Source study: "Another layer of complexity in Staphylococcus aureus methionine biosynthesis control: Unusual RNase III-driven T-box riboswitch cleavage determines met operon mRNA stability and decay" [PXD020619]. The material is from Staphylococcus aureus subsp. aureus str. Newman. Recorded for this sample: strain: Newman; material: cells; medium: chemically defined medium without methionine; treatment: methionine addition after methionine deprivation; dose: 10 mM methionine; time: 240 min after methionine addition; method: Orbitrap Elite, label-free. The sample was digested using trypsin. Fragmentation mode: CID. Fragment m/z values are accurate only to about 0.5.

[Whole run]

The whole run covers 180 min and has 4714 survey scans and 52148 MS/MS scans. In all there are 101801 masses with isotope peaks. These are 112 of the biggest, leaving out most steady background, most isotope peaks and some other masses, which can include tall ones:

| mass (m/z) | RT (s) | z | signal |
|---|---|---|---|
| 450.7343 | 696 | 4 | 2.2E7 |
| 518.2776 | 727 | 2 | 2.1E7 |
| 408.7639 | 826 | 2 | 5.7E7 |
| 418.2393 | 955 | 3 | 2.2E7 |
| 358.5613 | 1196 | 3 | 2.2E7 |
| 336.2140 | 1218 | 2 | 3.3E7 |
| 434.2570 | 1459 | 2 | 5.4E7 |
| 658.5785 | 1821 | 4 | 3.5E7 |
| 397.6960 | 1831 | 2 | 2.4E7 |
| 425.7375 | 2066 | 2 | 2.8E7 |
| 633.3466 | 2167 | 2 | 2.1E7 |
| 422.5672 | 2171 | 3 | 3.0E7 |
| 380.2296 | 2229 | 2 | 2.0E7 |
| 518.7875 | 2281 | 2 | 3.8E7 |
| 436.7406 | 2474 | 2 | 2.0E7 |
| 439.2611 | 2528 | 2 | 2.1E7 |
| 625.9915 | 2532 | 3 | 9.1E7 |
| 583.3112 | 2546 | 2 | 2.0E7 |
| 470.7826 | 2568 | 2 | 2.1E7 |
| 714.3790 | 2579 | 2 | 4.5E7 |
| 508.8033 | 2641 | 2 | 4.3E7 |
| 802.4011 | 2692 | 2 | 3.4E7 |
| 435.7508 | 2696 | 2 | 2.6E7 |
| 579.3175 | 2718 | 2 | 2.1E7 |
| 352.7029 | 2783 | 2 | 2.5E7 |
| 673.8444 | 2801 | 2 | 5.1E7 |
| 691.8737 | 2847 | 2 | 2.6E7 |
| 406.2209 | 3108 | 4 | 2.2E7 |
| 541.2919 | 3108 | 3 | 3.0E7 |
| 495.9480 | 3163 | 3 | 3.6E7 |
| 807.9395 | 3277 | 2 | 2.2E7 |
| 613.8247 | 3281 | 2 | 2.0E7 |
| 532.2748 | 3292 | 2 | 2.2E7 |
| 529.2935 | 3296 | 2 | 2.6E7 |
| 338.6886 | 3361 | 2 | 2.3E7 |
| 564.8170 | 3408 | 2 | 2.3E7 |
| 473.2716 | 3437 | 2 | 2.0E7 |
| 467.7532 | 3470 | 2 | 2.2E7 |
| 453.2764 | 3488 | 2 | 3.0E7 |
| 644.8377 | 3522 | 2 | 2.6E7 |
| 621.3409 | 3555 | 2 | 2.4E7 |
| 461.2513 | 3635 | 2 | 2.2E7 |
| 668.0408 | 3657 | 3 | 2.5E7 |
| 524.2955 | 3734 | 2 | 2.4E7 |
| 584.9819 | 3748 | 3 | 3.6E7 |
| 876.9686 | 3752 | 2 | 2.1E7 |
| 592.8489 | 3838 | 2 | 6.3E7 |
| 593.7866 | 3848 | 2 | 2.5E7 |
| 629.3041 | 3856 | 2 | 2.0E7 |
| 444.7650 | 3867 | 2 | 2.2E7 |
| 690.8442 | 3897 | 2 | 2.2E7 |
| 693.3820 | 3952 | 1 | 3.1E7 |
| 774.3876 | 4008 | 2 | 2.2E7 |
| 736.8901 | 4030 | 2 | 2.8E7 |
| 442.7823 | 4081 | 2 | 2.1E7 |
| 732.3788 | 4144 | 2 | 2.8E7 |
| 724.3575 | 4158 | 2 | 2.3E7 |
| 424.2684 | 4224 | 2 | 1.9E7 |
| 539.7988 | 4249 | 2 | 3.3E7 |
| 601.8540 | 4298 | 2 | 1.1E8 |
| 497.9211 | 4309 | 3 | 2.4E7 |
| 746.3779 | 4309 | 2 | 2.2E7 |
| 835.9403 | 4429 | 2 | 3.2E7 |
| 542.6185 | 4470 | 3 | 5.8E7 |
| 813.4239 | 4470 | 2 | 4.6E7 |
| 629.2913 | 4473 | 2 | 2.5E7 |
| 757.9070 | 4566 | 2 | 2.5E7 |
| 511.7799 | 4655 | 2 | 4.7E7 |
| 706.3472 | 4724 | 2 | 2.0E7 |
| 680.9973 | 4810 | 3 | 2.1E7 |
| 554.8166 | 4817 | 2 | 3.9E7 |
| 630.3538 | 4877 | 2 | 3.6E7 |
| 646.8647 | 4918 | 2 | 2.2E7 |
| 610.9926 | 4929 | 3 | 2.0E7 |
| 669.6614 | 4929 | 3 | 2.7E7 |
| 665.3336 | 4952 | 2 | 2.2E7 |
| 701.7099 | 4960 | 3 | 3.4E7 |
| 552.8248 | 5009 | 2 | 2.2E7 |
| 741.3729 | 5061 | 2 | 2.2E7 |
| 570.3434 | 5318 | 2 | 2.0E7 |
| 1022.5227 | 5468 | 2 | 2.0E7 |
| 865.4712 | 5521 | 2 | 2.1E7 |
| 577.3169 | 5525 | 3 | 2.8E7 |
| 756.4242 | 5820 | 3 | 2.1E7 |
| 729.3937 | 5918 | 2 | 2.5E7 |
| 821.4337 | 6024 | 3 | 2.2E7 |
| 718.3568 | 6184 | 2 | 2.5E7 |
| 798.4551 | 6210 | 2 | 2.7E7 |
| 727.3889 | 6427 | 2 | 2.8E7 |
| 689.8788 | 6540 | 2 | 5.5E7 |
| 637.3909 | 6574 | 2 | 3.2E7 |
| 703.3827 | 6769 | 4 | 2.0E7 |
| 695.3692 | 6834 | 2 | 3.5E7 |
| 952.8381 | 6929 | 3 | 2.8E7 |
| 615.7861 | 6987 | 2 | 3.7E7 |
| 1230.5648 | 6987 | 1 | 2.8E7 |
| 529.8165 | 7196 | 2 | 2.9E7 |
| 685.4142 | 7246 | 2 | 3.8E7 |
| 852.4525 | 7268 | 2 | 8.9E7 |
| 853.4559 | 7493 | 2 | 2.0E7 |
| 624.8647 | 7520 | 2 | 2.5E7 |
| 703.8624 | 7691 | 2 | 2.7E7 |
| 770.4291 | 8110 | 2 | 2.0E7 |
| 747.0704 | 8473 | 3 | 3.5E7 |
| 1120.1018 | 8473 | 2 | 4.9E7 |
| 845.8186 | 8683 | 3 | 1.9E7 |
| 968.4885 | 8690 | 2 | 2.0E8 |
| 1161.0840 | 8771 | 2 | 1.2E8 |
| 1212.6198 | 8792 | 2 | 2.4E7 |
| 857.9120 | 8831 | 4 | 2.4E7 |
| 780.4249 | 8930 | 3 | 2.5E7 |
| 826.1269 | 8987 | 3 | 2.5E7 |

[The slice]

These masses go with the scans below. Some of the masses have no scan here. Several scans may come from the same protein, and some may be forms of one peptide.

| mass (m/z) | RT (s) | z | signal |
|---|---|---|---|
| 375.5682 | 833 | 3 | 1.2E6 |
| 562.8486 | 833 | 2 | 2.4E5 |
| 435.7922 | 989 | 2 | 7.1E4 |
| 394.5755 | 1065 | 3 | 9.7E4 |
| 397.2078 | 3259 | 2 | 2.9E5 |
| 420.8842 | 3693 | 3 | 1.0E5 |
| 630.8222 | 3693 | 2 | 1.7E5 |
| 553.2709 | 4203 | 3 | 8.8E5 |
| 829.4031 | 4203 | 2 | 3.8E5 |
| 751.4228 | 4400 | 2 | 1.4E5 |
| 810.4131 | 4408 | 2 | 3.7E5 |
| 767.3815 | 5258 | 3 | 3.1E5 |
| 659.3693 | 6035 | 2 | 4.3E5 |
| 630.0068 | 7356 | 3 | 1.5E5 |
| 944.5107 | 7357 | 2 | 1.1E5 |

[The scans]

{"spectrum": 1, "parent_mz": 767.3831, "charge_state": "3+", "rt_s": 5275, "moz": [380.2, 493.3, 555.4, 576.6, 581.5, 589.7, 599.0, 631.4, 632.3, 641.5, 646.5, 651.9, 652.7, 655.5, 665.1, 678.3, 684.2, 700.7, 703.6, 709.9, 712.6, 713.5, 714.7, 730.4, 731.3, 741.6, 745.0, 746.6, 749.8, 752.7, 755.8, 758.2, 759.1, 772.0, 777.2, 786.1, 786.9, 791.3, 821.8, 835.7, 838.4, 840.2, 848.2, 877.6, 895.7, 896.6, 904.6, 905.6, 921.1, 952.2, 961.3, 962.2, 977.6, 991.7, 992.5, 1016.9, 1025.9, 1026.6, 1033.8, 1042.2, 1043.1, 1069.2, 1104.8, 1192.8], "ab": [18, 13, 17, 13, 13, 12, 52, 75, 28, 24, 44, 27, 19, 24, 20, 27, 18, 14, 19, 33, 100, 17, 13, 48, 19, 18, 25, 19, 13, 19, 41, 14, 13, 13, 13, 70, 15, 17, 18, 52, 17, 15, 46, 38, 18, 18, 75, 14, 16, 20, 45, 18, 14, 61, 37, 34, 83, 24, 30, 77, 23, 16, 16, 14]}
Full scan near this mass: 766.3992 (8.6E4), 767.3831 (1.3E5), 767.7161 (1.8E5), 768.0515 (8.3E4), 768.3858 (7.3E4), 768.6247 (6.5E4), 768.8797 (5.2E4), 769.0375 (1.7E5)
Top candidate: SYELLNHDHSLNFVGNIEAK, 0.99
From: Phosphate acyltransferase (plsX, A6QGC9)
Assignments: b3 at 380.2, b4 at 493.3, b9²⁺ at 555.4, b15³⁺ at 576.6, b10²⁺ at 599.0, y6 at 631.4, y6 isotope at 632.3, b11²⁺ at 655.5, y12²⁺ at 665.1, b12²⁺ at 712.6, y7 at 730.4, y7 isotope at 731.3, b13²⁺ at 786.1, y14²⁺ at 791.3, b14²⁺ at 835.7, y15²⁺ at 848.2, y8 at 877.6, y16²⁺ at 904.6, b16²⁺ at 921.1, y17²⁺ at 961.3, b17²⁺ at 977.6, y9 at 991.7, y9 isotope at 992.5, y18²⁺ at 1025.9, b18²⁺ at 1042.2, y10 at 1104.8

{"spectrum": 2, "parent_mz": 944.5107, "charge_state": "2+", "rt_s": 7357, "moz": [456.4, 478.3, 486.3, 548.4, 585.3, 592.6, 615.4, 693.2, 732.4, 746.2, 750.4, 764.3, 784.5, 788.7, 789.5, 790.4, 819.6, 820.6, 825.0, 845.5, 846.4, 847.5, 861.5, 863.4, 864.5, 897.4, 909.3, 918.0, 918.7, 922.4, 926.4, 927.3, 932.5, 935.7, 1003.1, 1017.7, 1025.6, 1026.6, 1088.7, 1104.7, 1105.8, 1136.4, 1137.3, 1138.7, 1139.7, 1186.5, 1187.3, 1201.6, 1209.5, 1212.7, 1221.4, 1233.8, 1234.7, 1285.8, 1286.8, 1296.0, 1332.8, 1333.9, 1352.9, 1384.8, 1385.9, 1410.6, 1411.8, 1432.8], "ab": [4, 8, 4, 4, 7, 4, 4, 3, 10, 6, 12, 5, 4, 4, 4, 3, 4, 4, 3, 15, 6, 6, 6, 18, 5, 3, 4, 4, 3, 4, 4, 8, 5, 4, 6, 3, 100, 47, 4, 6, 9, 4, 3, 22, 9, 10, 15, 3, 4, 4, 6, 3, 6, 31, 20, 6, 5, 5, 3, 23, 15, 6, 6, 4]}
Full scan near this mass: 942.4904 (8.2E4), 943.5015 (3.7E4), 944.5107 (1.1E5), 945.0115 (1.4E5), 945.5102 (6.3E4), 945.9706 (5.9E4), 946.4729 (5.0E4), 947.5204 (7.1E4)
Top candidate: GMDTVVFIPSIIHPSFK, 0.90
From: Uncharacterized protein (NWMN_0387, A0A0H3K6Z2)
Assignments: y4 at 478.3, b5-H2O at 486.3, b6-H2O at 585.3, y5 at 615.4, b7-H2O at 732.4, b7 at 750.4, b8-H2O at 845.5, b8-H2O isotope at 846.4, b8 at 863.4, b8 isotope at 864.5, a9 at 932.5, y9 at 1025.6, y9 isotope at 1026.6, y10 at 1138.7, y10 isotope at 1139.7, y11 at 1285.8, y11 isotope at 1286.8, y12 at 1384.8, y12 isotope at 1385.9

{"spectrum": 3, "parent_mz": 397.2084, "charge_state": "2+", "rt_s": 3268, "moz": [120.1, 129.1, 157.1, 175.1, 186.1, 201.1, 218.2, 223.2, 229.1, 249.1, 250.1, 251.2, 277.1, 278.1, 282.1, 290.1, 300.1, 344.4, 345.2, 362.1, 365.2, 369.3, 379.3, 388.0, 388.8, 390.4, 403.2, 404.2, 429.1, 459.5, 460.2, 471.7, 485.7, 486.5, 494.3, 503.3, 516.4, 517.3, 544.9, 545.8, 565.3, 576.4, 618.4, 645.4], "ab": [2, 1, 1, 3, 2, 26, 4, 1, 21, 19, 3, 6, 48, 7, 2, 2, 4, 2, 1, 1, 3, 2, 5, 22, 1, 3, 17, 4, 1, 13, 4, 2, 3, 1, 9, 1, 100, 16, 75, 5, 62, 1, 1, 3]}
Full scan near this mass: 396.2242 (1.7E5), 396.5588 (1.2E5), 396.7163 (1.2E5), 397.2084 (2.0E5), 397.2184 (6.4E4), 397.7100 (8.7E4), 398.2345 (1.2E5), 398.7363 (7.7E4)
Top candidate: DLAEFAK, 0.55
From: Phosphate acyltransferase (plsX, A6QGC9), if the peptide is right
Assignments: immonium F at 120.1, a2 or y2-NH3 at 201.1, y2 at 218.2, b2 at 229.1, b3 at 300.1, y3 at 365.2, prec-H2O²⁺ at 388.0, y4 at 494.3, y5 at 565.3

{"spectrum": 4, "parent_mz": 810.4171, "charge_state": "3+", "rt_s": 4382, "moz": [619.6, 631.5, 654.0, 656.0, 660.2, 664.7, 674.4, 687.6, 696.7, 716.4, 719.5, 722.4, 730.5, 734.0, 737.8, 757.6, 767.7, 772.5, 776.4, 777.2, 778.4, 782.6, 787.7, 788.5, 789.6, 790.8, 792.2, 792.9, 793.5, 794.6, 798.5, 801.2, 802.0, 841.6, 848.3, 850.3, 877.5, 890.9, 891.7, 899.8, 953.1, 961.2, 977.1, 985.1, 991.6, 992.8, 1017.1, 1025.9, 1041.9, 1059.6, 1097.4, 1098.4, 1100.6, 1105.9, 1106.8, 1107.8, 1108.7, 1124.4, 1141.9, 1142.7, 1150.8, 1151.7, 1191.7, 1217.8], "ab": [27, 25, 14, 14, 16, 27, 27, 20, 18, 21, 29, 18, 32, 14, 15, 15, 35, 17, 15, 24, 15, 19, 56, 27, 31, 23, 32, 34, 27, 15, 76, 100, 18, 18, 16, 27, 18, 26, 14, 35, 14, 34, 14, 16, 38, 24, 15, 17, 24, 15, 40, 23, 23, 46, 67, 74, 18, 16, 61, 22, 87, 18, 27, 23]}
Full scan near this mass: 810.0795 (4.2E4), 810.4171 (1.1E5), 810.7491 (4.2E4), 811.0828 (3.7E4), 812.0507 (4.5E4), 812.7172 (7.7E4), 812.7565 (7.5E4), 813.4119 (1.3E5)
Top candidate: KSYELLNHDHSLNFVGNIEAK picked at isotope +1, 0.95
From: Phosphate acyltransferase (plsX, A6QGC9)
Assignments: b10²⁺ at 619.6, y6 at 631.5, b6-H2O at 716.4, b12²⁺ at 719.5, y13²⁺ at 722.4, y7 at 730.5, y20³⁺ or b13-H2O²⁺ at 767.7, b13²⁺ at 776.4, y15²⁺ or b7 at 848.3, b14²⁺ at 850.3, y8 at 877.5, b15²⁺ at 899.8, y17²⁺ at 961.2, b17²⁺ at 985.1, y9 at 991.6, y9 isotope at 992.8, y18²⁺ at 1025.9, b18²⁺ at 1041.9, b9 at 1100.6, b19²⁺ at 1105.9, b20²⁺ at 1141.9, y20²⁺ at 1150.8, y11 at 1191.7

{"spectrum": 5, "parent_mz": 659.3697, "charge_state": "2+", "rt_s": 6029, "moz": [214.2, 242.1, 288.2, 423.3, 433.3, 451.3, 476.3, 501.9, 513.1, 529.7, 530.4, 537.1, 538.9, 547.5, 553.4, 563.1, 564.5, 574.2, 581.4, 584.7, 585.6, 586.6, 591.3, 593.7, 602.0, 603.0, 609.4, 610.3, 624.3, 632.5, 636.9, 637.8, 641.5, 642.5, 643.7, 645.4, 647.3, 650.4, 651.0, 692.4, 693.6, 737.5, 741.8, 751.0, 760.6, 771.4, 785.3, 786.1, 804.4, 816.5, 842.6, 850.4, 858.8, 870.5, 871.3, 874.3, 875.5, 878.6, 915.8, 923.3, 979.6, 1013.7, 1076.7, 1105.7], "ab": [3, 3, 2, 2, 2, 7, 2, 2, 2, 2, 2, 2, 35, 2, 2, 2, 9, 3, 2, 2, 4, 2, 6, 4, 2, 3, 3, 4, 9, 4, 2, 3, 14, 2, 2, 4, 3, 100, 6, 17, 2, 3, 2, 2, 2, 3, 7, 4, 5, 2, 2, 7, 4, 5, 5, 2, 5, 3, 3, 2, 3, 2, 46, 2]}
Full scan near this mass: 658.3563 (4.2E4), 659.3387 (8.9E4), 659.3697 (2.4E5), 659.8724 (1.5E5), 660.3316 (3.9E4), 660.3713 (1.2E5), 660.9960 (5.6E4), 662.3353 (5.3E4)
Top candidate: QLPTWQLYLR, 0.98
From: Uncharacterized protein (NWMN_2039, A0A0H3K9N8)
Assignments: a2 at 214.2, b2 at 242.1, y2 at 288.2, b4-NH3 at 423.3, y3 at 451.3, y8²⁺ at 538.9, y4 at 564.5, b5-NH3 at 609.4, prec-H2O²⁺ at 650.4, y5 at 692.4, y5 isotope at 693.6, b6-NH3 at 737.5, b7-NH3 at 850.4, y6 at 878.6, y7 at 979.6, y8 at 1076.7

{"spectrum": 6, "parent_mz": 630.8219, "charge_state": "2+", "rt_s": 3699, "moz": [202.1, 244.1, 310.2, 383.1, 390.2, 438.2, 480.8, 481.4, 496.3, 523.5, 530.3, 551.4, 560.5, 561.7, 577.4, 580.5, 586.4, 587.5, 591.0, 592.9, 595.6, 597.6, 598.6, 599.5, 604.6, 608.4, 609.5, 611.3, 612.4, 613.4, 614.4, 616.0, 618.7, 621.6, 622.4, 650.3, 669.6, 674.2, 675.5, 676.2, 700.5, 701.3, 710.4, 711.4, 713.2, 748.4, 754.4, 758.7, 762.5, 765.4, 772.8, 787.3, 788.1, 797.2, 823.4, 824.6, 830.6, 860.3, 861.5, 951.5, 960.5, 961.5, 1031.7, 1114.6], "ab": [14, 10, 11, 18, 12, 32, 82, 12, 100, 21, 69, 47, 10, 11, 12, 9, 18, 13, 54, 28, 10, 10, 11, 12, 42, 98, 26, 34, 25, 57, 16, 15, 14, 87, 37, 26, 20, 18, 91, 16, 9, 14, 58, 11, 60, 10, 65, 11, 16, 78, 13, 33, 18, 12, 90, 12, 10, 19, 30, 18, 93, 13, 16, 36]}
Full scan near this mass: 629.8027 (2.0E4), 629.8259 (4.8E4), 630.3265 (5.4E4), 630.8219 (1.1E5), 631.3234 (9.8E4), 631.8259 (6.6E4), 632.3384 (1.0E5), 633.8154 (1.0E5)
Top candidate: SNVHLVDWYK, 0.99
From: O-acetyltransferase OatA (oatA, Q99R71)
Assignments: b2 at 202.1, y2 at 310.2, b4 at 438.2, y7²⁺ at 480.8, y3 at 496.3, y8²⁺ at 530.3, b5 at 551.4, y4 at 611.3, prec-H2O²⁺ at 621.6, b6 at 650.3, y5 at 710.4, y5 isotope at 711.4, b7-NH3 at 748.4, b7 at 765.4, y6 at 823.4, y6 isotope at 824.6, b8 at 951.5, y7 at 960.5, y7 isotope at 961.5, b9 at 1114.6

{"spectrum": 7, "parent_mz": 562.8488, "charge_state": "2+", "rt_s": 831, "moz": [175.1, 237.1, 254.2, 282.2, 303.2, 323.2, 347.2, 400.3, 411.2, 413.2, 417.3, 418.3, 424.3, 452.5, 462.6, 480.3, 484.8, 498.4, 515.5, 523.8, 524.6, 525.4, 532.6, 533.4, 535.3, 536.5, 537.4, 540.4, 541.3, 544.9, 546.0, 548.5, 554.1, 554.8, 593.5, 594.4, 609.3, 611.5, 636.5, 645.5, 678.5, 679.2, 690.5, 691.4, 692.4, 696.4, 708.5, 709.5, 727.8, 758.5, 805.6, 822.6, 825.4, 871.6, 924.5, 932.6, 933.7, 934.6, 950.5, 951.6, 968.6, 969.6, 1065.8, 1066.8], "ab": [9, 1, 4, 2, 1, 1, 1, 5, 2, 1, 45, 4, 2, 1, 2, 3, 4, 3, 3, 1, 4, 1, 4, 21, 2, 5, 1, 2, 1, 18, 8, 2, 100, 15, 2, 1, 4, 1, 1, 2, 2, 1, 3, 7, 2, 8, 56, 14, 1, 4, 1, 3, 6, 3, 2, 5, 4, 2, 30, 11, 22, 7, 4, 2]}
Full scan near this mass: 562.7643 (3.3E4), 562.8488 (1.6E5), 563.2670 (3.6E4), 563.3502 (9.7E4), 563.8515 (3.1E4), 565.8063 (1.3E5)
Top candidate: RPIILDNKR, 0.99
From: Global transcriptional regulator Spx (spx, P60378)
Assignments: y1 at 175.1, b2 at 254.2, y2 at 303.2, y3-NH3 at 400.3, y3 at 417.3, y3 isotope at 418.3, b4 at 480.3, y8²⁺ at 484.8, prec-H2O²⁺ at 554.1, b5 at 593.5, b5 isotope at 594.4, y5 at 645.5, b6-H2O at 690.5, b6-NH3 at 691.4, b6-NH3 isotope at 692.4, b6 at 708.5, b6 isotope at 709.5, y6 at 758.5, y7 at 871.6, b8-H2O at 932.6, b8 at 950.5, y8 at 968.6, y8 isotope at 969.6

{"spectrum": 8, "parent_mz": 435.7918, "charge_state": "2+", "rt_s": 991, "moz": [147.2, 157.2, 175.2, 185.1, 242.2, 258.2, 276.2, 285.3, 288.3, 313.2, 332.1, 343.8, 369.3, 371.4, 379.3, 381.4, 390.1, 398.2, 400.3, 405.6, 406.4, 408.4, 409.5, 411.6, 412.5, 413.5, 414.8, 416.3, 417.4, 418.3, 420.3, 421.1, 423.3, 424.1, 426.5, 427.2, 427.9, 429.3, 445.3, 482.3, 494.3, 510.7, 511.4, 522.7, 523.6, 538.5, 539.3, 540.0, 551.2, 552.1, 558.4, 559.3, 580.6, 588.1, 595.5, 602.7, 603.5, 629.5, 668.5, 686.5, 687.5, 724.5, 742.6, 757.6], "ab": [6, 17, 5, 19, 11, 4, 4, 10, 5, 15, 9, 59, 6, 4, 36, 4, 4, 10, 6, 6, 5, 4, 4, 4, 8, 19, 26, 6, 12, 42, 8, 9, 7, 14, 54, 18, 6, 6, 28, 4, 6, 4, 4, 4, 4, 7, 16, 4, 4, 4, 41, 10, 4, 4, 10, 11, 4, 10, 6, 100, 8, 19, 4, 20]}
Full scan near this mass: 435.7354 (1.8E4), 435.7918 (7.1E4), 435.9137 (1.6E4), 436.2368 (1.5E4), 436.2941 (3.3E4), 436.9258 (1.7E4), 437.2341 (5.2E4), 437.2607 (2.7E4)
Top candidate: LAGAILK(+57.02)K, 0.90
From: Phosphate acyltransferase (plsX, A6QGC9)
Assignments: y1 at 147.2, a2 at 157.2, b2 at 185.1, b3 at 242.2, a4 at 285.3, b4 at 313.2, y6²⁺ at 343.8, y7²⁺ at 379.3, b5-H2O at 408.4, y3 at 445.3, a6 at 511.4, b6 at 539.3, y4 at 558.4, y4 isotope at 559.3, y5 at 629.5, y6-H2O at 668.5, y6 at 686.5, y6 isotope at 687.5, b7 at 724.5, y7 at 757.6

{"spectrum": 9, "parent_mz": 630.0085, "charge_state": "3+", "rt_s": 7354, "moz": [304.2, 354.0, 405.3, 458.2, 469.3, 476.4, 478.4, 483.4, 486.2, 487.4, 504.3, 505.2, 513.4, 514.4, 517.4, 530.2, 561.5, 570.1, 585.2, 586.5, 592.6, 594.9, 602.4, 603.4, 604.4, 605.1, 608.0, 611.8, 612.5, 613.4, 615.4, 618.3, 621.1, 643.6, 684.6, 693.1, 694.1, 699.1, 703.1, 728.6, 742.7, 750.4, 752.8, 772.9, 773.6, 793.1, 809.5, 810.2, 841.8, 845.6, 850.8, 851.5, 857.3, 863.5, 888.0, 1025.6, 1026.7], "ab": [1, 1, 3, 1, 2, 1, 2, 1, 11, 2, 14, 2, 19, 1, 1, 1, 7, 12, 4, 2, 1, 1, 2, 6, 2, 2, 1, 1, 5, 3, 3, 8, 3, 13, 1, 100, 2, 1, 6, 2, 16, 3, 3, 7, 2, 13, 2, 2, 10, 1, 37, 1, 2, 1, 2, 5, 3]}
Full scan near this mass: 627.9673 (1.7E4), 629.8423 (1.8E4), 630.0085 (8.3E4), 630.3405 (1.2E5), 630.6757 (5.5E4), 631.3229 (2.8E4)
Same neutral mass as scan 2, at another charge and at about the same time. The peaks in common include that scan's b7, y5 and y9.
Top candidate: GMDTVVFIPSIIHPSFK, 0.99
From: Uncharacterized protein (NWMN_0387, A0A0H3K6Z2)
Assignments: b4 at 405.3, b5-H2O at 486.2, b5-H2O isotope at 487.4, b5 at 504.3, b5 isotope at 505.2, y9²⁺ at 513.4, y10²⁺ at 570.1, b6 at 603.4, b6 isotope at 604.4, y5 at 615.4, y11²⁺ at 643.6, y12²⁺ at 693.1, y13²⁺ at 742.7, b7 at 750.4, y14²⁺ at 793.1, y15-H2O²⁺ at 841.8, y15²⁺ at 850.8, y9 at 1025.6, y9 isotope at 1026.7

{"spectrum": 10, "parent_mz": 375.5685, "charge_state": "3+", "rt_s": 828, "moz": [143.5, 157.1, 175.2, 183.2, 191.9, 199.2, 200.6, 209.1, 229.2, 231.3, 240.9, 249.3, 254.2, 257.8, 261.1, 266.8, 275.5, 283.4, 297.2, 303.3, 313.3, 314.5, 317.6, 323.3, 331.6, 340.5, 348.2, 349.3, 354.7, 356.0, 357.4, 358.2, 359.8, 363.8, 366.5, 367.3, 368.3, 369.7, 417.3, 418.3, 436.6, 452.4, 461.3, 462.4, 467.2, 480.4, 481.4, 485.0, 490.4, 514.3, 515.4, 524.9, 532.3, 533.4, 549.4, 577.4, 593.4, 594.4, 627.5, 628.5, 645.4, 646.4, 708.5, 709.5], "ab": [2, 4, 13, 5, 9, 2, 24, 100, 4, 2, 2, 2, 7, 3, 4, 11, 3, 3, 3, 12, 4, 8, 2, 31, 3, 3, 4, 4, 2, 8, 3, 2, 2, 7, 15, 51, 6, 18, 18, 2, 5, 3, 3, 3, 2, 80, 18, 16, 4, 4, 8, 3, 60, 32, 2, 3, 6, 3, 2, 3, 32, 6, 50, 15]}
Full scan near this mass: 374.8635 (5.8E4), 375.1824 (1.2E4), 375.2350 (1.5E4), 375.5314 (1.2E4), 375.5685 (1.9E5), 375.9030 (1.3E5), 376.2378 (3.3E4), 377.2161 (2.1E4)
Same neutral mass as scan 7, at another charge and at about the same time. Recurring here: scan 7's b4, b5, b6, y1, y2, y3, y5 and y8²⁺.
Top candidate: RPIILDNKR, 0.99
From: Global transcriptional regulator Spx (spx, P60378)
Assignments: y1-H2O at 157.1, y1 at 175.2, y3²⁺ at 209.1, b2 at 254.2, y4²⁺ at 266.8, y2 at 303.3, y5²⁺ at 323.3, b6²⁺ at 354.7, b3 at 367.3, b3 isotope at 368.3, prec-H2O³⁺ at 369.7, y3 at 417.3, y3 isotope at 418.3, b4 at 480.4, b4 isotope at 481.4, y8²⁺ at 485.0, y4 at 532.3, b5 at 593.4, b5 isotope at 594.4, y5 at 645.4, y5 isotope at 646.4, b6 at 708.5, b6 isotope at 709.5

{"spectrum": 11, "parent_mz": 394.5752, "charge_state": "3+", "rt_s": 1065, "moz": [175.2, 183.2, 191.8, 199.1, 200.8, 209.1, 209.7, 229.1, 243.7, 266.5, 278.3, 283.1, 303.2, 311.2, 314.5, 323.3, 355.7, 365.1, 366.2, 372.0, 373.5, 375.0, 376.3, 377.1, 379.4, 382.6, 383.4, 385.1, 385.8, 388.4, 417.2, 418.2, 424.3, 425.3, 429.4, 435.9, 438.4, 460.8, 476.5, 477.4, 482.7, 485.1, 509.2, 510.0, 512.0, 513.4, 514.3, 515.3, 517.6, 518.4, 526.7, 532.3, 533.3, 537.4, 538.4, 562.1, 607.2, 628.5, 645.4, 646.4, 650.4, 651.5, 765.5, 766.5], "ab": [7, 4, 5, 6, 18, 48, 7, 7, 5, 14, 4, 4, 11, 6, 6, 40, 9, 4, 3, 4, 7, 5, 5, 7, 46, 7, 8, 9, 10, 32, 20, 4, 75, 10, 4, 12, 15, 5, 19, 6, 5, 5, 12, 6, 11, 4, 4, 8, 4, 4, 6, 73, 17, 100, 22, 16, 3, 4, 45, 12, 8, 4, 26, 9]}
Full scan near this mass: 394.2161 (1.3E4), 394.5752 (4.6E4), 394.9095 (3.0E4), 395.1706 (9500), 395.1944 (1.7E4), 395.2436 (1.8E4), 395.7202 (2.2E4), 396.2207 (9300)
Against scan 10, this peptide measures about 57.02 Da heavier. Shared peaks include that scan's y1, y2, y3, y3²⁺, y4, y4²⁺, y5 and y5²⁺. Moved by the same mass: scan 10's b2 to 311.2, b3 to 424.3, b4 to 537.4, b5 to 650.4, b6 to 765.5.
Top candidate: (+57.02)-RPIILDNKR, 0.65
From: Global transcriptional regulator Spx (spx, P60378), if the peptide is right
Assignments: y1 at 175.2, y3²⁺ at 209.1, y4²⁺ at 266.5, y2 at 303.2, b2 at 311.2, y5²⁺ at 323.3, b6²⁺ at 383.4, prec-H2O³⁺ at 388.4, y3 at 417.2, y3 isotope at 418.2, b3 at 424.3, b3 isotope at 425.3, y4 at 532.3, y4 isotope at 533.3, b4 at 537.4, b4 isotope at 538.4, y5 at 645.4, y5 isotope at 646.4, b5 at 650.4, b5 isotope at 651.5, b6 at 765.5, b6 isotope at 766.5

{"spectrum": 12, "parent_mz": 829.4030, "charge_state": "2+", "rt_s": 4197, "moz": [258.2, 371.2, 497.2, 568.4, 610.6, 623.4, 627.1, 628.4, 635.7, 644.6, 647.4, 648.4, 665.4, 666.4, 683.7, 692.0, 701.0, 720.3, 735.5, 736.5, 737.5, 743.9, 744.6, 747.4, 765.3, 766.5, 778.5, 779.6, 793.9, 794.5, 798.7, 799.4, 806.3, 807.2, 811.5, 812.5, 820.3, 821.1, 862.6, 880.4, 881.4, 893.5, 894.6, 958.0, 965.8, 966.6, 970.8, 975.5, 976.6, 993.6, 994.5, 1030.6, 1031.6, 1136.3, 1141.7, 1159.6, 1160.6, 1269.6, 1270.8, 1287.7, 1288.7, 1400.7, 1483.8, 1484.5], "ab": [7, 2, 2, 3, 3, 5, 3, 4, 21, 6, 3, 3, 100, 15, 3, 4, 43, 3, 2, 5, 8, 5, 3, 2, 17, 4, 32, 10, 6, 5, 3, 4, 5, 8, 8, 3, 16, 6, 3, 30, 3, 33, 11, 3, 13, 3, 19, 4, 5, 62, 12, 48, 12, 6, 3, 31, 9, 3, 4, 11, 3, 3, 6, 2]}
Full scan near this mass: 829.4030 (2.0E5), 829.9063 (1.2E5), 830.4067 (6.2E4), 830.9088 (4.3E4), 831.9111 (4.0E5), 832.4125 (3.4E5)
Top candidate: AWLQEHDIPYTER, 0.99
From: Global transcriptional regulator Spx (spx, P60378)
Assignments: b2 at 258.2, b3 at 371.2, y4 at 568.4, b5 at 628.4, y10-H2O²⁺ at 635.7, y10²⁺ at 644.6, y5-H2O at 647.4, y5 at 665.4, y5 isotope at 666.4, y11²⁺ at 701.0, a6 at 737.5, b6-H2O at 747.4, b6 at 765.3, y6 at 778.5, y6 isotope at 779.6, y12²⁺ at 793.9, prec-H2O²⁺ at 820.3, b7-H2O at 862.6, b7 at 880.4, b7 isotope at 881.4, y7 at 893.5, y7 isotope at 894.6, b8-H2O at 975.5, b8-NH3 at 976.6, b8 at 993.6, b8 isotope at 994.5, y8 at 1030.6, y8 isotope at 1031.6, y9-H2O at 1141.7, y9 at 1159.6, y9 isotope at 1160.6, y10-H2O at 1269.6, y10 at 1287.7, y10 isotope at 1288.7, y11 at 1400.7, b12 at 1483.8

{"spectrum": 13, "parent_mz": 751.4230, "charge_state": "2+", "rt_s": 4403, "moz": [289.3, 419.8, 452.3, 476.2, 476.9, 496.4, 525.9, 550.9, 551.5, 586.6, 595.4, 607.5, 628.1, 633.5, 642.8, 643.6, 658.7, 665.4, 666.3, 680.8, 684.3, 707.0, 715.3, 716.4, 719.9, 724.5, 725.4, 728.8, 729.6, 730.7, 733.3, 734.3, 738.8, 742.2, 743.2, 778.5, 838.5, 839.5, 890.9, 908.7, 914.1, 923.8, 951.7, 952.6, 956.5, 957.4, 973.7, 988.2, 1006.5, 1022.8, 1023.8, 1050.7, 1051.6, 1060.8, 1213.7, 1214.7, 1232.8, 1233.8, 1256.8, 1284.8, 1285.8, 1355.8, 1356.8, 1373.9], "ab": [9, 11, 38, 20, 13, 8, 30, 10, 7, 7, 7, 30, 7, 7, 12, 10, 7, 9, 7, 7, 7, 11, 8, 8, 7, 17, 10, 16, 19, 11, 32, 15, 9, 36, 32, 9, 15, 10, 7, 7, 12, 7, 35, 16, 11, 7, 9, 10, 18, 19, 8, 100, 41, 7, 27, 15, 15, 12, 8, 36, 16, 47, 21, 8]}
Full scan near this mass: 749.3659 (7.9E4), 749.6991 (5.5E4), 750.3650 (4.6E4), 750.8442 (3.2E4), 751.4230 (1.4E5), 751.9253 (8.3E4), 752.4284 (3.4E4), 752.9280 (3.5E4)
Top candidate: RIPEVENLVYAAK, 0.99
From: Uncharacterized protein (NWMN_0387, A0A0H3K6Z2)
Assignments: y3 at 289.3, y4 at 452.3, b4 at 496.4, b9²⁺ at 525.9, y5 at 551.5, b5 at 595.4, b10²⁺ at 607.5, b6 at 724.5, b6 isotope at 725.4, prec-H2O²⁺ at 742.2, y7 at 778.5, b7 at 838.5, b7 isotope at 839.5, b8 at 951.7, b8 isotope at 952.6, y9 at 1006.5, b9 at 1050.7, b9 isotope at 1051.6, b10 at 1213.7, y11 at 1232.8, y11 isotope at 1233.8, a11 at 1256.8, b11 at 1284.8, b11 isotope at 1285.8, b12 at 1355.8, b12 isotope at 1356.8

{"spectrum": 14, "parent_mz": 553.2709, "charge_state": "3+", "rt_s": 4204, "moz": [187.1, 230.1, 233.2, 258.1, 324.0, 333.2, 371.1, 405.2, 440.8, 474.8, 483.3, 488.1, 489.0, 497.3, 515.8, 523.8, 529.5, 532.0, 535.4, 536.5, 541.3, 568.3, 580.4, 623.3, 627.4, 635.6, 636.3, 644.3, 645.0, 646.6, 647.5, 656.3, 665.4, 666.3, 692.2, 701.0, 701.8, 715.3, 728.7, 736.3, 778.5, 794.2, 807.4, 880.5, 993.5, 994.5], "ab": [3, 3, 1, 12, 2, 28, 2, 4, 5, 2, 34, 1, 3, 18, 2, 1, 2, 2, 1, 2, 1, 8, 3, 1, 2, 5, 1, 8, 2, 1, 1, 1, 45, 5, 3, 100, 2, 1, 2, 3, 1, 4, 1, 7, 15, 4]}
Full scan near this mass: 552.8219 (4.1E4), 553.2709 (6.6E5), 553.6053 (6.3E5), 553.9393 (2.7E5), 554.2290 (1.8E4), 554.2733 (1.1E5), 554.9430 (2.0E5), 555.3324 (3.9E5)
The same neutral mass as scan 12, at another charge and at about the same time. The peaks in common include scan 12's b7, b8, y4, y5, y6, y10²⁺, y11²⁺ and y12²⁺.
Top candidate: AWLQEHDIPYTER, 0.99
From: Global transcriptional regulator Spx (spx, P60378)
Assignments: a2 at 230.1, b2 at 258.1, y5²⁺ at 333.2, b3 at 371.1, y3 at 405.2, b7²⁺ at 440.8, b8²⁺ at 497.3, y4 at 568.3, y9²⁺ at 580.4, y10²⁺ at 644.3, y5 at 665.4, y5 isotope at 666.3, y11²⁺ at 701.0, y6 at 778.5, y12²⁺ at 794.2, b7 at 880.5, b8 at 993.5, b8 isotope at 994.5

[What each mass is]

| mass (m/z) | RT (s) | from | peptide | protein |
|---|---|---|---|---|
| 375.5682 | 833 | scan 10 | RPIILDNKR | spx |
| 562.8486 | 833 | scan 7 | RPIILDNKR | spx |
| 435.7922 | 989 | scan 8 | LAGAILK(+57.02)K | plsX |
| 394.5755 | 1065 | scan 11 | (+57.02)-RPIILDNKR (uncertain) | spx, if the peptide is right |
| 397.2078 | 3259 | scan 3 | DLAEFAK (uncertain) | plsX, if the peptide is right |
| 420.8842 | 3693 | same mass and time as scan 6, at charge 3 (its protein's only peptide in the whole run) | SNVHLVDWYK | oatA (rests on one peptide) |
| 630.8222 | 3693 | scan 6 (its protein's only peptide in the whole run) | SNVHLVDWYK | oatA (rests on one peptide) |
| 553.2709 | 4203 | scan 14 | AWLQEHDIPYTER | spx |
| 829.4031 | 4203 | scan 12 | AWLQEHDIPYTER | spx |
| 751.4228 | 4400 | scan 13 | RIPEVENLVYAAK | Uncharacterized protein (A0A0H3K6Z2) |
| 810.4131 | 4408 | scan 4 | KSYELLNHDHSLNFVGNIEAK picked at isotope +1 | plsX |
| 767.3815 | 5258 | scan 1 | SYELLNHDHSLNFVGNIEAK | plsX |
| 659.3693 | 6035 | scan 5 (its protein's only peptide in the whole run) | QLPTWQLYLR | Uncharacterized protein (A0A0H3K9N8) (rests on one peptide) |
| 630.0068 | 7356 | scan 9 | GMDTVVFIPSIIHPSFK | Uncharacterized protein (A0A0H3K6Z2) |
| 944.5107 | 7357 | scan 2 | GMDTVVFIPSIIHPSFK | Uncharacterized protein (A0A0H3K6Z2) |

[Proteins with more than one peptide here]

- Scans 1, 4 and 8: 3 peptides of Phosphate acyltransferase (plsX, A6QGC9). These scans cover residues 188-208 and 255-262 of its 328 residues. Scan 3 may belong here too.
- Scans 2, 9 and 13: 2 peptides of Uncharacterized protein (NWMN_0387, A0A0H3K6Z2). These scans cover residues 65-94 of its 281 residues.
- Scans 7, 10, 12 and 14: 2 peptides of Global transcriptional regulator Spx (spx, P60378). These scans cover residues 18-30 and 92-100 of its 131 residues. Scan 11 may belong here too.